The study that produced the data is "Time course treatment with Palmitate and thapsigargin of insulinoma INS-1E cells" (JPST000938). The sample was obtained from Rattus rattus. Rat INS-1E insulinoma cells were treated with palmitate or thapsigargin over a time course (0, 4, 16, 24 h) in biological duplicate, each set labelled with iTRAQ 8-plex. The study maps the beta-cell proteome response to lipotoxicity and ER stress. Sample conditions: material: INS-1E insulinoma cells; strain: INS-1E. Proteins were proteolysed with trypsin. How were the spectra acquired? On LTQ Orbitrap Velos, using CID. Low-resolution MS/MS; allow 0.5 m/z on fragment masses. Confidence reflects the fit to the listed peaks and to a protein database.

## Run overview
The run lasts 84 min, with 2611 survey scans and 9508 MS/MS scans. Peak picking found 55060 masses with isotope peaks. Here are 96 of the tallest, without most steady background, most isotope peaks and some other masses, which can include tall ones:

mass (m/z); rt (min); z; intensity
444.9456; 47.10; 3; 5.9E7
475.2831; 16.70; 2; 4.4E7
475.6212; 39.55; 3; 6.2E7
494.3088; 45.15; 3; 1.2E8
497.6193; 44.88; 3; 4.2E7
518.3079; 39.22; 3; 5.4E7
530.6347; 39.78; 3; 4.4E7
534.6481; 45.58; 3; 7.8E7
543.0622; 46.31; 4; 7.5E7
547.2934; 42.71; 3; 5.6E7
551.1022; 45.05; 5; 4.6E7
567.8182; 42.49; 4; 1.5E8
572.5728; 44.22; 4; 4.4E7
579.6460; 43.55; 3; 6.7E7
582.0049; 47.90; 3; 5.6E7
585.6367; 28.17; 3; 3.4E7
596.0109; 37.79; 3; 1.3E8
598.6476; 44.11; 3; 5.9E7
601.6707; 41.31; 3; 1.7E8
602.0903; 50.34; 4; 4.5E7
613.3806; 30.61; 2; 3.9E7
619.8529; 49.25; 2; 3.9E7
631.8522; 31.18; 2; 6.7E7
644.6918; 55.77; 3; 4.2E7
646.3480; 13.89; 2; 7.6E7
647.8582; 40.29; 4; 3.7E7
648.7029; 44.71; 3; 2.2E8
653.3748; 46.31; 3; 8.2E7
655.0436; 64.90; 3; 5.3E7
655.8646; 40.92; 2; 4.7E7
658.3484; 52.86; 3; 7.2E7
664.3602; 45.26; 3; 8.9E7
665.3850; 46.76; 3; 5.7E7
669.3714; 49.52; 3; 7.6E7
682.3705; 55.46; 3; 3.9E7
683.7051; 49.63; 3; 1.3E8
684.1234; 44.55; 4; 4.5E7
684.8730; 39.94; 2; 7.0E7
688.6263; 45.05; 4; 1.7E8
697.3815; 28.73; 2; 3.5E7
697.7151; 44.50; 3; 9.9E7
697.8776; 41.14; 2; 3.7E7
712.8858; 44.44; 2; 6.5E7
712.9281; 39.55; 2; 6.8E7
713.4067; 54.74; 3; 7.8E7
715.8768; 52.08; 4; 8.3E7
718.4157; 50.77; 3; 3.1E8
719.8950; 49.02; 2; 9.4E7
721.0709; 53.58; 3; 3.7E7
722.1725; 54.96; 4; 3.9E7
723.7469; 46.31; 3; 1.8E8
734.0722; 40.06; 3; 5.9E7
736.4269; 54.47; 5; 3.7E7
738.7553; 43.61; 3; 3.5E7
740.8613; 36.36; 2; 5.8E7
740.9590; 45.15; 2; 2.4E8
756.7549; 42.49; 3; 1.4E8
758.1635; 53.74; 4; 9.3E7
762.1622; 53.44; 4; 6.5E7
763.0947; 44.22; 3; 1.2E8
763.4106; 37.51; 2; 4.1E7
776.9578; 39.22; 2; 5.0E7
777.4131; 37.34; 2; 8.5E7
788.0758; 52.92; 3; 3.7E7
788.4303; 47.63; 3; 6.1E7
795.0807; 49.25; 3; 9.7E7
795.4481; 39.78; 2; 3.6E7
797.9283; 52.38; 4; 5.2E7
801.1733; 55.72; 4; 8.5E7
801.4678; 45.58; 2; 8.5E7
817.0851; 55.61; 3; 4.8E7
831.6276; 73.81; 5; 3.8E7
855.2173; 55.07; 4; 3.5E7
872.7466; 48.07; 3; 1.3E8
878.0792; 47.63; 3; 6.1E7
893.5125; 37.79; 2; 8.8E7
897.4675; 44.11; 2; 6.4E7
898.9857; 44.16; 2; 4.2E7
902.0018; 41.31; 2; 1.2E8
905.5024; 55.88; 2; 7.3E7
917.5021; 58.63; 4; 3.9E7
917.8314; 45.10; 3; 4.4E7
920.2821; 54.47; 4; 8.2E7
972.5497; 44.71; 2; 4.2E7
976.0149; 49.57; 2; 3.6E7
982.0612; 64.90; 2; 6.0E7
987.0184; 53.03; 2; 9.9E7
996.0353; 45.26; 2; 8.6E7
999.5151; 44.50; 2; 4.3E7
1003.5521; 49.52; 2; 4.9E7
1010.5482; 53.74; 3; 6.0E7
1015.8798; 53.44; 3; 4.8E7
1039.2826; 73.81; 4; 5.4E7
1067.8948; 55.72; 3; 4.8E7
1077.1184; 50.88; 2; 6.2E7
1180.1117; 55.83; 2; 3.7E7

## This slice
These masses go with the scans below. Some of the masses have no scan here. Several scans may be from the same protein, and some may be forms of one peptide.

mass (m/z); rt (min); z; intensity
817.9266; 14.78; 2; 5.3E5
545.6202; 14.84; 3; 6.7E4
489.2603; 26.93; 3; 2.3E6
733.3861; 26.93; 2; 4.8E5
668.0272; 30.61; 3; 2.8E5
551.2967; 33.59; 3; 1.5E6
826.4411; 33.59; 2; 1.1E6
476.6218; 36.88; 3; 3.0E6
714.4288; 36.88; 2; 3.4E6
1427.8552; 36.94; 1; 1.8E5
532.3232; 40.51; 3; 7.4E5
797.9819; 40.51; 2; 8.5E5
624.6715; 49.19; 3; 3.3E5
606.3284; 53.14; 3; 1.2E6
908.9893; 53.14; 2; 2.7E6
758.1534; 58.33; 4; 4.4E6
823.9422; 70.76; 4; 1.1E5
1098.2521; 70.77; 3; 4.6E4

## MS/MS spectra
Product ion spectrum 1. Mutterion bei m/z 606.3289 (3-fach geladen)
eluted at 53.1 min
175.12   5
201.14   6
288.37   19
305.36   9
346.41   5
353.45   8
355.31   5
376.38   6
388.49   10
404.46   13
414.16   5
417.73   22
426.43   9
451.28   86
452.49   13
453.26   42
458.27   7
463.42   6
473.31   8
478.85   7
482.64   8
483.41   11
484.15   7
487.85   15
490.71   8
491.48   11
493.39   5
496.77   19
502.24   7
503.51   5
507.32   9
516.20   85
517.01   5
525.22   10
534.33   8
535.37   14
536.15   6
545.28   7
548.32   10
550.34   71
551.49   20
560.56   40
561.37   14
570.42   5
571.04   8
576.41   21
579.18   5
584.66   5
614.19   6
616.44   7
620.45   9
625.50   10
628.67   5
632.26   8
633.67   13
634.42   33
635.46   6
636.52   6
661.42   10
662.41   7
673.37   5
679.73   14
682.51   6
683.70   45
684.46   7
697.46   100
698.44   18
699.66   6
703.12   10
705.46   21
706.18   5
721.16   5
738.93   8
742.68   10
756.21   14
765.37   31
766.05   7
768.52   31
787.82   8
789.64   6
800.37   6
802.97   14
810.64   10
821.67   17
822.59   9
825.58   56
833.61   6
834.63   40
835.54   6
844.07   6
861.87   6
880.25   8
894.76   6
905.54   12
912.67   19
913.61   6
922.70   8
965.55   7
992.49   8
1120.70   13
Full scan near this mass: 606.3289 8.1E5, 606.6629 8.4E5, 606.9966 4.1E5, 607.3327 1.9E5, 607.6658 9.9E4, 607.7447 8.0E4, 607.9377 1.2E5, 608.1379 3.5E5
Peptide: [iTRAQ8plex]-TGIEEASGAFVYLR (prob. 99%)
From: Tyrosine-protein phosphatase non-receptor type 6 (Ptpn6, P81718, Rattus norvegicus)
Assignments:
- y5, 697.46
- y3, 451.28
- b8-H2O++, 516.20
- y4, 550.34
- y7, 825.58
- b11++, 683.70
- b9++, 560.56
- b5, 834.63
- b10++, 634.42
- y6, 768.52
- b12++, 765.37
- b4, 705.46
- b3, 576.41
- y4 M+1, 551.49
- y2, 288.37
- y8, 912.67
- b7++, 496.77
- y5 M+1, 698.44
- b7-H2O++, 487.85
- b9, 1120.70
- b6, 905.54
- b10-H2O++, 625.50
- b8++, 525.22
- b7, 992.49
- b5 M+1, 835.54
- b2, 463.42
- y8 M+1, 913.61
- y1, 175.12

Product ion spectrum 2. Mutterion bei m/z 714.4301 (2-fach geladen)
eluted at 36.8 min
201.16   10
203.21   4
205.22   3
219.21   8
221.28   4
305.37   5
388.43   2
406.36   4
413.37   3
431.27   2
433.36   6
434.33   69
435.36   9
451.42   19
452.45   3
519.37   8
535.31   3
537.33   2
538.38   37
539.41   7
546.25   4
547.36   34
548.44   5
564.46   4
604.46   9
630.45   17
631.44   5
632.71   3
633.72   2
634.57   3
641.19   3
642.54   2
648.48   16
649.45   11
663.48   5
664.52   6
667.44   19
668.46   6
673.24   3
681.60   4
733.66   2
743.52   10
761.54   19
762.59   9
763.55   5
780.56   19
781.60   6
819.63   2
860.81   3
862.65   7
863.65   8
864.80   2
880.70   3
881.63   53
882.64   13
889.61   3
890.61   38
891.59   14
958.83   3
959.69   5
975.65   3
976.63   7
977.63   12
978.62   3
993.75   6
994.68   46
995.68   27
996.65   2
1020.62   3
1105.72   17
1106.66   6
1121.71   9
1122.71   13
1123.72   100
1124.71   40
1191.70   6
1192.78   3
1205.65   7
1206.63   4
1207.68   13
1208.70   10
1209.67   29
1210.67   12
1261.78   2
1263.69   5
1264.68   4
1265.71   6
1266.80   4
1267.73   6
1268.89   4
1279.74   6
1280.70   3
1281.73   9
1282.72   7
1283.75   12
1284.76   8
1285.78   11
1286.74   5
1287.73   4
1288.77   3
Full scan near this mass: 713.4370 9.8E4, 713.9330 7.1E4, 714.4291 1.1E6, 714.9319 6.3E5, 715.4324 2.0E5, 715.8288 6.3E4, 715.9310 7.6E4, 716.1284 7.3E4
Peptide: [iTRAQ8plex]-EITLESK[iTRAQ8plex] (prob. 99%)
From: Ubiquitin-like-conjugating enzyme ATG3 (Atg3, Q6AZ50, Rattus norvegicus)
Assignments:
- b1, 434.33
- y5, 881.63
- y6, 994.68
- b5, 890.61
- y2, 538.38
- b2, 547.36
- y6 M+1, 995.68
- y3, 667.44
- y4, 780.56
- b4, 761.54
- y1, 451.42
- b3-H2O, 630.45
- b3, 648.48
- b5 M+1, 891.59
- y5 M+1, 882.64
- b6, 977.63
- b4-H2O, 743.52
- b1 M+1, 435.36
- b4 M+1, 762.59
- y5-H2O, 863.65
- a2, 519.37
- y6-H2O, 976.63
- y2 M+1, 539.41
- y1-H2O, 433.36
- y4 M+1, 781.60
- y3 M+1, 668.46
- b2 M+1, 548.44
- b6-H2O, 959.69
- a1, 406.36
- b6 M+1, 978.62
- y1 M+1, 452.45
- y5-H2O M+1, 864.80

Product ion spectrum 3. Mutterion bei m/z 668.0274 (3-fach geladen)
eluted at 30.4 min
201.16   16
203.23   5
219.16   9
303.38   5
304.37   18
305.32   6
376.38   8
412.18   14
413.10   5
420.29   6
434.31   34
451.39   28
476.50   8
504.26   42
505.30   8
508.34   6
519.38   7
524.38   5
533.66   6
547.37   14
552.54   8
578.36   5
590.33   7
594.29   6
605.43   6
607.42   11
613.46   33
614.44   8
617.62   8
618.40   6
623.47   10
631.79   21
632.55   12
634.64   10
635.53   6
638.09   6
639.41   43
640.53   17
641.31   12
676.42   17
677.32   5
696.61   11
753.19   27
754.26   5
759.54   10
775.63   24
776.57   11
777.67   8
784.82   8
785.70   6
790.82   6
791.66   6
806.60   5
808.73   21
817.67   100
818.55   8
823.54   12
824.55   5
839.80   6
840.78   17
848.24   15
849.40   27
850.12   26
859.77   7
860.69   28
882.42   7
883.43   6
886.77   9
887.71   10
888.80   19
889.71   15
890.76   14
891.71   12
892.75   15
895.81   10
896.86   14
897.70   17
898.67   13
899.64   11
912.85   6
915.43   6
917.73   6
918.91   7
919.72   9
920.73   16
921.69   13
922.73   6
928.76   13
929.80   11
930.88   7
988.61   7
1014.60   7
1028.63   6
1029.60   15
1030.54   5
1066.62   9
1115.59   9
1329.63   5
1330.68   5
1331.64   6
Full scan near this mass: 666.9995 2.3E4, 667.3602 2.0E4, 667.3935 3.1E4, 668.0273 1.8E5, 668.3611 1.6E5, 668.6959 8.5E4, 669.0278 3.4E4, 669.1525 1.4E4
Peptide: [iTRAQ8plex]-EIEM[Oxidation]INESEK[iTRAQ8plex]R (prob. 90%)
From: Phosphatidylinositol 3-kinase catalytic subunit type 3 (Pik3c3, O88763, Rattus norvegicus)
Assignments:
- b1, 434.31
- y2++, 304.37
- b3, 676.42
- y4++ or b4++, 412.18
- b2, 547.37
- y4 or b4, 823.54
- y2, 607.42
- y6, 1066.62
- y10++, 784.82
- a2, 519.38
- b3 M+1, 677.32

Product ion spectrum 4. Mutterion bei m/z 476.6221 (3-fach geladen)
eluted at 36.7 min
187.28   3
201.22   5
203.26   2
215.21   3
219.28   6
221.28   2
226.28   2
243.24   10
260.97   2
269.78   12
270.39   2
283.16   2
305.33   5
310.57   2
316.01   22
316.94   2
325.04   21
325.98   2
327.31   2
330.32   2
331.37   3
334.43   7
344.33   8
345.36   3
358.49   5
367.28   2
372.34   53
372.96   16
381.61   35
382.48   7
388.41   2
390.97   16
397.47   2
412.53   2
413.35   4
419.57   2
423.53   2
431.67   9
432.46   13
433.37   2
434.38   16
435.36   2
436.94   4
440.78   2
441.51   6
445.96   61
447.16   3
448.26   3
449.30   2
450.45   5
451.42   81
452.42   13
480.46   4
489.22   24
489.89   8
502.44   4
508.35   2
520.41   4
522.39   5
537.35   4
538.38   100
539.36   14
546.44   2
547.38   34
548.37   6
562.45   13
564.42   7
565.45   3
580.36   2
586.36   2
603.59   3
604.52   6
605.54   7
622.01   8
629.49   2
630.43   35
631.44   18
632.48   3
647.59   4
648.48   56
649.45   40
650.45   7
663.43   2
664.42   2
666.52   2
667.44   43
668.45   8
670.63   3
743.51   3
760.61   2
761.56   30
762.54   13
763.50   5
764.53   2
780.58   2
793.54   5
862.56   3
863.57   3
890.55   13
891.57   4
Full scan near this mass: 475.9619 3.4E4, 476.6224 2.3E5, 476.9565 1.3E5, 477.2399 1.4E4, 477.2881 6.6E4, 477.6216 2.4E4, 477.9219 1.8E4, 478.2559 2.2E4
Same neutral mass as scan 2, in a different charge state and at about the same time. Recurring here: that scan's b2, b3, b4, b5, y1, y2, y3 and y4.
Peptide: [iTRAQ8plex]-EITLESK[iTRAQ8plex] (prob. 99%)
From: Ubiquitin-like-conjugating enzyme ATG3 (Atg3, Q6AZ50, Rattus norvegicus)
Assignments:
- y2, 538.38
- y1, 451.42
- b5++, 445.96
- b3, 648.48
- b4-H2O++, 372.34
- y3, 667.44
- b3-H2O, 630.43
- b4++, 381.61
- b2, 547.38
- b4, 761.56
- b3-H2O M+1, 631.44
- y4++, 390.97
- b1 or y1-NH3, 434.38
- y2 M+1, 539.36
- b4 M+1, 762.54
- y1 M+1, 452.42
- y5-H2O++, 432.46
- b5, 890.55
- y2++, 269.78
- y3 M+1, 668.45
- b2 M+1, 548.37
- y2-H2O, 520.41
- b5 M+1, 891.57
- y4, 780.58

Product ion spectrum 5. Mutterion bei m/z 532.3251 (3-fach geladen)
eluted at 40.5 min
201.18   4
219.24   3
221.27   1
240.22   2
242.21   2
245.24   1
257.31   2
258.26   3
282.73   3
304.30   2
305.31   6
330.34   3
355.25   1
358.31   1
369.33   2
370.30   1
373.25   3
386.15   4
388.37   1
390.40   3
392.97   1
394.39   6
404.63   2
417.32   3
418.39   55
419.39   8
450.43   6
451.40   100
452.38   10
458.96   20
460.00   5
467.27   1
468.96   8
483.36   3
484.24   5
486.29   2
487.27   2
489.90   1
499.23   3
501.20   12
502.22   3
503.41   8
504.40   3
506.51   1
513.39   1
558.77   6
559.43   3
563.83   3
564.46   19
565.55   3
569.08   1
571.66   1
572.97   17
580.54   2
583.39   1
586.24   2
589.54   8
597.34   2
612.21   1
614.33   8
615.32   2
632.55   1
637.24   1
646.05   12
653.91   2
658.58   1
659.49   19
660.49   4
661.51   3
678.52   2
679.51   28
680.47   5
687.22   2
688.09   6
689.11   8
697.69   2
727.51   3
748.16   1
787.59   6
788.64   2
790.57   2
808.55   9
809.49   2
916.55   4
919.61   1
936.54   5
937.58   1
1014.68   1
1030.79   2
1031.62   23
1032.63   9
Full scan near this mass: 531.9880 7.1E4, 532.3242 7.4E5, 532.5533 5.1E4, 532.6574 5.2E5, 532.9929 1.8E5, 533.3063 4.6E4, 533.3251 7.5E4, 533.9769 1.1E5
Peptide: [iTRAQ8plex]-LIQQEDIK[iTRAQ8plex] (prob. 99%)
From: L-2-hydroxyglutarate dehydrogenase, mitochondrial (L2hgdh, D3ZVS2, Rattus norvegicus)
Assignments:
- y1, 451.40
- b1, 418.39
- y3, 679.51
- b6, 1031.62
- b5++, 458.96
- b3, 659.49
- y2, 564.46
- b7++, 572.97
- y1 M+1, 452.38
- y4, 808.55
- b6 M+1, 1032.63
- b1 M+1, 419.39
- y5++, 468.96
- y7++, 589.54
- a2, 503.41
- b4++, 394.39
- b4, 787.59
- y3 M+1, 680.47
- y5, 936.54
- b5, 916.55
- b3 M+1, 660.49
- a1, 390.40
- y2 M+1, 565.55
- y2++, 282.73
- b4 M+1, 788.64
- y4 M+1, 809.49
- y5 M+1, 937.58

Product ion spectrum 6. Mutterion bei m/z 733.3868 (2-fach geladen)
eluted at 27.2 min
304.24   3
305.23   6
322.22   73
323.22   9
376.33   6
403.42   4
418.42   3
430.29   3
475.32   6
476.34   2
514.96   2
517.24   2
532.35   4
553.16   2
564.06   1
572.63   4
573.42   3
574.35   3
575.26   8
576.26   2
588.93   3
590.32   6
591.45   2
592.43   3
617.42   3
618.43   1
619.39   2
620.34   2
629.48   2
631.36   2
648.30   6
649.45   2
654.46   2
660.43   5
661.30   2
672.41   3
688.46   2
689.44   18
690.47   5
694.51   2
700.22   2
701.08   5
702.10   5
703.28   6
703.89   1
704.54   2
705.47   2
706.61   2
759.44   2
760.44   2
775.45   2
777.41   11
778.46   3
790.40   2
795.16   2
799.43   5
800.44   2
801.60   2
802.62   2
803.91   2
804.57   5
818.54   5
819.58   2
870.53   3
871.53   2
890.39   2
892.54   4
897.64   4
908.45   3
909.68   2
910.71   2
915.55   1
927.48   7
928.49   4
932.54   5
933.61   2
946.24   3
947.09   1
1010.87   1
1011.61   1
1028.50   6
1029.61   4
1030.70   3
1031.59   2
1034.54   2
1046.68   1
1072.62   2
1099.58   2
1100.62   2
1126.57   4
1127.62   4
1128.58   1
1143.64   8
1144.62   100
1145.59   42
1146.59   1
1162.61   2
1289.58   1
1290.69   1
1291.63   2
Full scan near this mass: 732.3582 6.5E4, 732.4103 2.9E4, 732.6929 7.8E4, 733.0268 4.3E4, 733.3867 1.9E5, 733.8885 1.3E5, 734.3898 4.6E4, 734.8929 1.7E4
Peptide: [iTRAQ8plex]-LRDENPDFR (prob. 99%)
From: Fatty acyl-CoA reductase 1 (Far1, Q66H50, Rattus norvegicus)
Assignments:
- b7, 1144.62
- y2, 322.22
- b7 M+1, 1145.59
- b3, 689.44
- y6, 777.41
- y5, 648.30
- y2-NH3, 305.23
- b3 M+1, 690.47
- b5, 932.54
- b4, 818.54
- b6, 1029.61
- b7-NH3, 1127.62
- y7, 892.54
- b7-H2O, 1126.57
- b1, 418.42
- b2, 574.35
- y6 M+1, 778.46
- b3-NH3, 672.41
- y2-H2O, 304.24
- b6 M+1, 1030.70
- y5 M+1, 649.45
- y6-H2O, 759.44
- b8, 1291.63
- b5 M+1, 933.61
- b4 M+1, 819.58
- b7-NH3 M+1, 1128.58

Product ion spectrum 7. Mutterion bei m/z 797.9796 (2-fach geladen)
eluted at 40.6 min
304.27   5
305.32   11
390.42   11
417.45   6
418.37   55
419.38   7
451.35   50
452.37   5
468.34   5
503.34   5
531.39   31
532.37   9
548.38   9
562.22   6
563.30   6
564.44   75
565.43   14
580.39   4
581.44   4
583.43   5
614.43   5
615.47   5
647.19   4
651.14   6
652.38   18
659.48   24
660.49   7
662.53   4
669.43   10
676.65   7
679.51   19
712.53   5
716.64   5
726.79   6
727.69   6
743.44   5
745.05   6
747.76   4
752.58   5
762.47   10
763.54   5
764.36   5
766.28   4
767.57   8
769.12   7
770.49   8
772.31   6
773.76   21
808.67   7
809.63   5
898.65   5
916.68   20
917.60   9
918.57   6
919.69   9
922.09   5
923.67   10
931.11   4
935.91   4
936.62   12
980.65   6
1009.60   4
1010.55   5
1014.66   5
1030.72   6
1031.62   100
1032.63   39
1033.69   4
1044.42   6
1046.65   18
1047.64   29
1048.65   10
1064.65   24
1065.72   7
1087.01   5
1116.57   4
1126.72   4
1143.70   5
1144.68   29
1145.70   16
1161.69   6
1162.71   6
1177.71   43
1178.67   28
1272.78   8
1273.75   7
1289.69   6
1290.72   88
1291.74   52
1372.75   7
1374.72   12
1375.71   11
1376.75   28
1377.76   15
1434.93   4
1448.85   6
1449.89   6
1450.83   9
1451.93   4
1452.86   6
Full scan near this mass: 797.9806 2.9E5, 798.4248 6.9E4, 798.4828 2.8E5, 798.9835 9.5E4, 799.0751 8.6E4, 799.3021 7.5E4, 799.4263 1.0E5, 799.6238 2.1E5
The same neutral mass as scan 5, at another charge and at about the same time. The peaks in common include scan 5's b1, b3, b5, b6, y1, y2, y3 and y5.
Peptide: [iTRAQ8plex]-LIQQEDIK[iTRAQ8plex] (prob. 99%)
From: L-2-hydroxyglutarate dehydrogenase, mitochondrial (L2hgdh, D3ZVS2, Rattus norvegicus)
Assignments:
- b6, 1031.62
- y2, 564.44
- b1, 418.37
- y1, 451.35
- y7, 1177.71
- b6 M+1, 1032.63
- b2, 531.39
- y6-NH3, 1047.64
- b7, 1144.68
- y7 M+1, 1178.67
- b3, 659.48
- y6, 1064.65
- b5, 916.68
- y3, 679.51
- y6-H2O, 1046.65
- b7 M+1, 1145.70
- y2 M+1, 565.43
- y5, 936.62
- a1, 390.42
- y6-NH3 M+1, 1048.65
- b5 M+1, 917.60
- b2 M+1, 532.37
- b4-NH3, 770.49
- y6 M+1, 1065.72
- b1 M+1, 419.38
- b3 M+1, 660.49
- b6-NH3, 1014.66
- a2, 503.34
- y1 M+1, 452.37
- b5-H2O, 898.65
- y3-NH3, 662.53
- b7-H2O, 1126.72

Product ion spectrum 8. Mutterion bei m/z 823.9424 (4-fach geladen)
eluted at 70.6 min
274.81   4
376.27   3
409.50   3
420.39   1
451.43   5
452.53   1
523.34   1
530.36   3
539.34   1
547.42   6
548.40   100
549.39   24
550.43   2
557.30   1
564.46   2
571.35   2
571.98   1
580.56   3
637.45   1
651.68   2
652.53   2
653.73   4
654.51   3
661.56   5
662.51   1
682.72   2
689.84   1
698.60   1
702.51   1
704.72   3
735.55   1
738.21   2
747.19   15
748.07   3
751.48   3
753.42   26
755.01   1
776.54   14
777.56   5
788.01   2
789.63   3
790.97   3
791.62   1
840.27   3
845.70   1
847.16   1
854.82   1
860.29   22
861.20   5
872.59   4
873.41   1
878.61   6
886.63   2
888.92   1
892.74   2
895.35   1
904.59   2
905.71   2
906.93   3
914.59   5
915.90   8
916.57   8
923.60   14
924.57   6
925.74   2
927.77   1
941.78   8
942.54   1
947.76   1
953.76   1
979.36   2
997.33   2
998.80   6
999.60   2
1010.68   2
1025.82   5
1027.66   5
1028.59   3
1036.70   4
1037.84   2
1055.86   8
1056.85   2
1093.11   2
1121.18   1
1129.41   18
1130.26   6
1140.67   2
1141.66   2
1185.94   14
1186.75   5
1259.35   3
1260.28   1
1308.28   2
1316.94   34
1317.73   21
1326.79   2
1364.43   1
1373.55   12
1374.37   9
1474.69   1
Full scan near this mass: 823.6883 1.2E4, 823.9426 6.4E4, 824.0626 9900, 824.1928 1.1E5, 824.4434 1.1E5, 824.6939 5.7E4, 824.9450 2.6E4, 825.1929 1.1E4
Peptide: [iTRAQ8plex]-DHFISPSAFGEILYNNFLFDIPK[iTRAQ8plex] (prob. 99%)
From: Activating signal cointegrator 1 complex subunit 2 (Ascc2, A0A8I6ANY1, Rattus norvegicus)
Assignments:
- y2, 548.40
- b20++, 1316.94
- y2 M+1, 549.39
- b13++, 860.29
- b17++, 1129.41
- b11++, 747.19
- y4, 776.54
- b18++, 1185.94
- y5, 923.60
- b21++, 1373.55
- b14++, 941.78
- b16++, 1055.86
- b15++, 998.80
- y5 M+1, 924.57
- y3, 661.56
- y4 M+1, 777.56
- y1, 451.43
- y6, 1036.70
- y2++, 274.81
- b8++, 580.56
- y2-H2O, 530.36
- b4++, 409.50
- b19++, 1259.35
- y6 M+1, 1037.84
- y1 M+1, 452.53
- y3 M+1, 662.51

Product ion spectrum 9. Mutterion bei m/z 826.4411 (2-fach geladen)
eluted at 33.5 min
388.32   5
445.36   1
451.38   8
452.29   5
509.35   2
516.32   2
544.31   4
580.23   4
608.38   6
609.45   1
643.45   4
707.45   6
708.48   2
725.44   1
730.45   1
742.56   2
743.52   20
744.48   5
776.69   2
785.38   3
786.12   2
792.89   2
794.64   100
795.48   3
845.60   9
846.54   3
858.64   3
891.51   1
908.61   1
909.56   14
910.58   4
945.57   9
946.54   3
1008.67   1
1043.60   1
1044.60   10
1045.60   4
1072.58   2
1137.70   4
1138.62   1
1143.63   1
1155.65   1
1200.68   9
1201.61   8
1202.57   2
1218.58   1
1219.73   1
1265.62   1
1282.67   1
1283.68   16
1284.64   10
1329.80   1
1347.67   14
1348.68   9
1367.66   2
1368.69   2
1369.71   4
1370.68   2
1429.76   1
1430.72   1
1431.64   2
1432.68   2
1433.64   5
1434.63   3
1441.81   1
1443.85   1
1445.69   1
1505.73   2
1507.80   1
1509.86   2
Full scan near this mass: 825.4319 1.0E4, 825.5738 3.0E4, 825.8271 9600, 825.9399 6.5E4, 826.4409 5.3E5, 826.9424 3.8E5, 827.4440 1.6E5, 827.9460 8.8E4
Peptide: [iTRAQ8plex]-M[Oxidation]GVVSDYEK[iTRAQ8plex] (prob. 99%)
From: Ubiquitin-like modifier-activating enzyme 5 (Uba5, Q5M7A4, Rattus norvegicus)
Assignments:
- b5, 794.64
- y3, 743.52
- b6, 909.56
- y6, 1044.60
- y8, 1200.68
- y5, 945.57
- y1, 451.38
- b4, 707.45
- b3, 608.38
- b1, 452.29
- y3 M+1, 744.48
- b6 M+1, 910.58
- y6 M+1, 1045.60
- y5 M+1, 946.54
- b5 M+1, 795.48
- y4, 858.64
- b4 M+1, 708.48
- b7, 1072.58
- b3 M+1, 609.45

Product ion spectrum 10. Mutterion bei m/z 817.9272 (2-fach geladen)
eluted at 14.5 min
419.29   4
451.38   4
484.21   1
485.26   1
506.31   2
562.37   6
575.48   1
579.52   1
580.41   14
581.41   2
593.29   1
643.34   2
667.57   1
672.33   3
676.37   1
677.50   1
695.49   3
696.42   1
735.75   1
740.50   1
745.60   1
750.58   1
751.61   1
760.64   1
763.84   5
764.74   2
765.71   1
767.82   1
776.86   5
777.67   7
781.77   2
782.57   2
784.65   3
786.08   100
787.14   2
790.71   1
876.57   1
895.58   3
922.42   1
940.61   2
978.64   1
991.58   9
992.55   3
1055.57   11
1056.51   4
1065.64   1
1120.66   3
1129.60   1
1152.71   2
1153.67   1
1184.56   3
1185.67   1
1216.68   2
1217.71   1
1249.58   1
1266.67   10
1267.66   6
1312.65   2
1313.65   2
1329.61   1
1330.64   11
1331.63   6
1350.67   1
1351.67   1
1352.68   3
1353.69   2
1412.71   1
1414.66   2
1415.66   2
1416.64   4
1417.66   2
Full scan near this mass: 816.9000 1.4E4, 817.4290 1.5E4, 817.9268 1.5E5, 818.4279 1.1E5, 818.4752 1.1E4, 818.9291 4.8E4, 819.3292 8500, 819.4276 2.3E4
Peptide: [iTRAQ8plex]-NSSM[Oxidation]SLDEK[iTRAQ8plex] (prob. 99%)
From: Neuron navigator 2 (Nav2, A0ABK0KW69, Rattus norvegicus)
Assignments:
- y2, 580.41
- b7, 1055.57
- y2-H2O, 562.37
- y1, 451.38
- b1, 419.29
- b7 M+1, 1056.51
- b8, 1184.56
- y3, 695.49
- y5, 895.58
- y8, 1216.68
- b6, 940.61
- y2 M+1, 581.41
- b8 M+1, 1185.67
- y8 M+1, 1217.71
- y3 M+1, 696.42

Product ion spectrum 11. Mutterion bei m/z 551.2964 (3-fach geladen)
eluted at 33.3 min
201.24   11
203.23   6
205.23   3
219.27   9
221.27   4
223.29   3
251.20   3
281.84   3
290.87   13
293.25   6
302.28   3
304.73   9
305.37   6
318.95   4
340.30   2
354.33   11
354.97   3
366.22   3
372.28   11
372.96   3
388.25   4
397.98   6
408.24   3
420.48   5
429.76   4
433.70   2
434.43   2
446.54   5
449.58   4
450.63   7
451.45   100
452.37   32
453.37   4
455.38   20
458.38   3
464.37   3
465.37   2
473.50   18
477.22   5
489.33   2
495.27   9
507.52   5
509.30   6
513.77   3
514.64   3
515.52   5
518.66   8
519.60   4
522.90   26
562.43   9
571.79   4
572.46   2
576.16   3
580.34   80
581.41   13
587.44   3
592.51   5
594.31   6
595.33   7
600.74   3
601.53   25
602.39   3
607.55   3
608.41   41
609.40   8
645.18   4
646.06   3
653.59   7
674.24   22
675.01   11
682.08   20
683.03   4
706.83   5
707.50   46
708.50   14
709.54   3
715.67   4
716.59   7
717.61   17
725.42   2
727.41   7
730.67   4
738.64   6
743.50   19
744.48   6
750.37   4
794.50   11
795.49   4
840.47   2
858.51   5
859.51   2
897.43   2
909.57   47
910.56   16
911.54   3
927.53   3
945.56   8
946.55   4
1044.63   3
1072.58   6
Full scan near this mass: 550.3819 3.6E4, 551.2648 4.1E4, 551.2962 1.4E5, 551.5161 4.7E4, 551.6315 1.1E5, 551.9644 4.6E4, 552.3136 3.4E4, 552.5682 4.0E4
Same neutral mass as scan 9, at another charge and at about the same time. The peaks in common include that scan's b5, b6, b7, y1, y3, y4, y5 and y6.
Peptide: [iTRAQ8plex]-M[Oxidation]GVVSDYEK[iTRAQ8plex] (prob. 99%)
From: Ubiquitin-like modifier-activating enzyme 5 (Uba5, Q5M7A4, Rattus norvegicus)
Assignments:
- y1, 451.45
- y2 or a3, 580.34
- b6, 909.57
- b4, 707.50
- b3, 608.41
- y6++, 522.90
- b8++, 601.53
- b6++, 455.38
- y3, 743.50
- y5++, 473.50
- b6 M+1, 910.56
- b4 M+1, 708.50
- y2++, 290.87
- b4++, 354.33
- y3++, 372.28
- b5, 794.50
- y2-H2O, 562.43
- b3++, 304.73
- y5, 945.56
- b3 M+1, 609.40
- b7, 1072.58
- y3 M+1, 744.48
- b2, 509.30
- y4, 858.51
- y5 M+1, 946.55
- y4++, 429.76
- b5 M+1, 795.49
- y6, 1044.63
- y4 M+1, 859.51

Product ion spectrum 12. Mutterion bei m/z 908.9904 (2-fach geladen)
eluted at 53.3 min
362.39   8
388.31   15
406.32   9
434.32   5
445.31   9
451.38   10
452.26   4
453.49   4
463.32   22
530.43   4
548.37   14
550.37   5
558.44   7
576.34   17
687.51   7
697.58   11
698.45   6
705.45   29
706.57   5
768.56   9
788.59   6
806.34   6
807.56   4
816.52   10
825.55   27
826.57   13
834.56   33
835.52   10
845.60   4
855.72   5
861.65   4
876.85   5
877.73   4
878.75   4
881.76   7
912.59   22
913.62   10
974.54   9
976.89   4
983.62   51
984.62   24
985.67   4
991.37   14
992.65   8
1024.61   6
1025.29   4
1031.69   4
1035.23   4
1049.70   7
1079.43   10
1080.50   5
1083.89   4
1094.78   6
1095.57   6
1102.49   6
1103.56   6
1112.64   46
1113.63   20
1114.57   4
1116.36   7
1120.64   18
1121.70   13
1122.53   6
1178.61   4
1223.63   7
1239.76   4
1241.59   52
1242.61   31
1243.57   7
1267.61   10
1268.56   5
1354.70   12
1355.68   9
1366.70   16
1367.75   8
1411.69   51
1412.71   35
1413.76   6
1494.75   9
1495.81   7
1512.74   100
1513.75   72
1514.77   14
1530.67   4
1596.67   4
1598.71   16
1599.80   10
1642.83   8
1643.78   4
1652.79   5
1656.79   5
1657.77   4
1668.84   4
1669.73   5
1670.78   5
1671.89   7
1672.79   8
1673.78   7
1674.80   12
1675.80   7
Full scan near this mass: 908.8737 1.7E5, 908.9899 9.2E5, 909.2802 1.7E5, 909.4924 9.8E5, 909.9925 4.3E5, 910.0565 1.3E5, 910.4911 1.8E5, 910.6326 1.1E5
Same neutral mass as scan 1, at another charge and at about the same time. Shared peaks include that scan's b5, b7, b9, y3, y4, y6, y7 and y8.
Peptide: [iTRAQ8plex]-TGIEEASGAFVYLR (prob. 99%)
From: Tyrosine-protein phosphatase non-receptor type 6 (Ptpn6, P81718, Rattus norvegicus)
Assignments:
- y11, 1241.59
- y9, 983.62
- y13, 1411.69
- y10, 1112.64
- y13 M+1, 1412.71
- b5, 834.56
- y11 M+1, 1242.61
- b4, 705.45
- y7, 825.55
- y9 M+1, 984.62
- b2, 463.32
- y8, 912.59
- y10 M+1, 1113.63
- b9, 1120.64
- b3, 576.34
- b11, 1366.70
- a3, 548.37
- y7 M+1, 826.57
- b9 M+1, 1121.70
- y12, 1354.70
- y5 or y13-H2O++, 697.58
- b5 M+1, 835.52
- b10, 1267.61
- y3, 451.38
- b5-H2O, 816.52
- y8 M+1, 913.62
- b1, 406.32
- y6, 768.56
- y12 M+1, 1355.68
- b2-H2O, 445.31
- b7-H2O, 974.54
- b7, 992.65
- b13, 1642.83
- b11 M+1, 1367.75
- b8, 1049.70
- b3-H2O, 558.44
- b4-H2O, 687.51
- y11-H2O, 1223.63
- y4, 550.37
- y3-NH3, 434.32
- b10 M+1, 1268.56
- y3 M+1, 452.26
- b13 M+1, 1643.78
- b8-H2O, 1031.69

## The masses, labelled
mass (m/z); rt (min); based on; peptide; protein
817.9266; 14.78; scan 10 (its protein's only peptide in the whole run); [iTRAQ8plex]-NSSM[Oxidation]SLDEK[iTRAQ8plex]; Nav2 (rests on one peptide)
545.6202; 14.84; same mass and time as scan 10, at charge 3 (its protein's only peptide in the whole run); [iTRAQ8plex]-NSSM[Oxidation]SLDEK[iTRAQ8plex]; Nav2 (rests on one peptide)
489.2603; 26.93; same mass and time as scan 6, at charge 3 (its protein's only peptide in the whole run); [iTRAQ8plex]-LRDENPDFR; Far1 (rests on one peptide)
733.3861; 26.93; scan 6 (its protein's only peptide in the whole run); [iTRAQ8plex]-LRDENPDFR; Far1 (rests on one peptide)
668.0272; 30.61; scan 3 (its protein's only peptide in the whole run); [iTRAQ8plex]-EIEM[Oxidation]INESEK[iTRAQ8plex]R; Pik3c3 (rests on one peptide)
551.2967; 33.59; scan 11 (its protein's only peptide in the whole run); [iTRAQ8plex]-M[Oxidation]GVVSDYEK[iTRAQ8plex]; Uba5 (rests on one peptide)
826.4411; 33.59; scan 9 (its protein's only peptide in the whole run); [iTRAQ8plex]-M[Oxidation]GVVSDYEK[iTRAQ8plex]; Uba5 (rests on one peptide)
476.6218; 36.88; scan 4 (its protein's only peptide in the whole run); [iTRAQ8plex]-EITLESK[iTRAQ8plex]; Atg3 (rests on one peptide)
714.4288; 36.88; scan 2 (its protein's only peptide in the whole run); [iTRAQ8plex]-EITLESK[iTRAQ8plex]; Atg3 (rests on one peptide)
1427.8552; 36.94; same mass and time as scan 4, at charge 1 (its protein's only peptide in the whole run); [iTRAQ8plex]-EITLESK[iTRAQ8plex]; Atg3 (rests on one peptide)
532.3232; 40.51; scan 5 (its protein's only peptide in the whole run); [iTRAQ8plex]-LIQQEDIK[iTRAQ8plex]; L2hgdh (rests on one peptide)
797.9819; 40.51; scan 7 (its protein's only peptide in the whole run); [iTRAQ8plex]-LIQQEDIK[iTRAQ8plex]; L2hgdh (rests on one peptide)
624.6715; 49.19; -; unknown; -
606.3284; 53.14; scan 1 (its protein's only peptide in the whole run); [iTRAQ8plex]-TGIEEASGAFVYLR; Ptpn6 (rests on one peptide)
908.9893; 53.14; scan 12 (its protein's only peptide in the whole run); [iTRAQ8plex]-TGIEEASGAFVYLR; Ptpn6 (rests on one peptide)
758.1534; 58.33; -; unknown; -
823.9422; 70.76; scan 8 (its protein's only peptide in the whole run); [iTRAQ8plex]-DHFISPSAFGEILYNNFLFDIPK[iTRAQ8plex]; Ascc2 (rests on one peptide)
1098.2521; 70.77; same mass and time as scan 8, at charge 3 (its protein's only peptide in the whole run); [iTRAQ8plex]-DHFISPSAFGEILYNNFLFDIPK[iTRAQ8plex]; Ascc2 (rests on one peptide)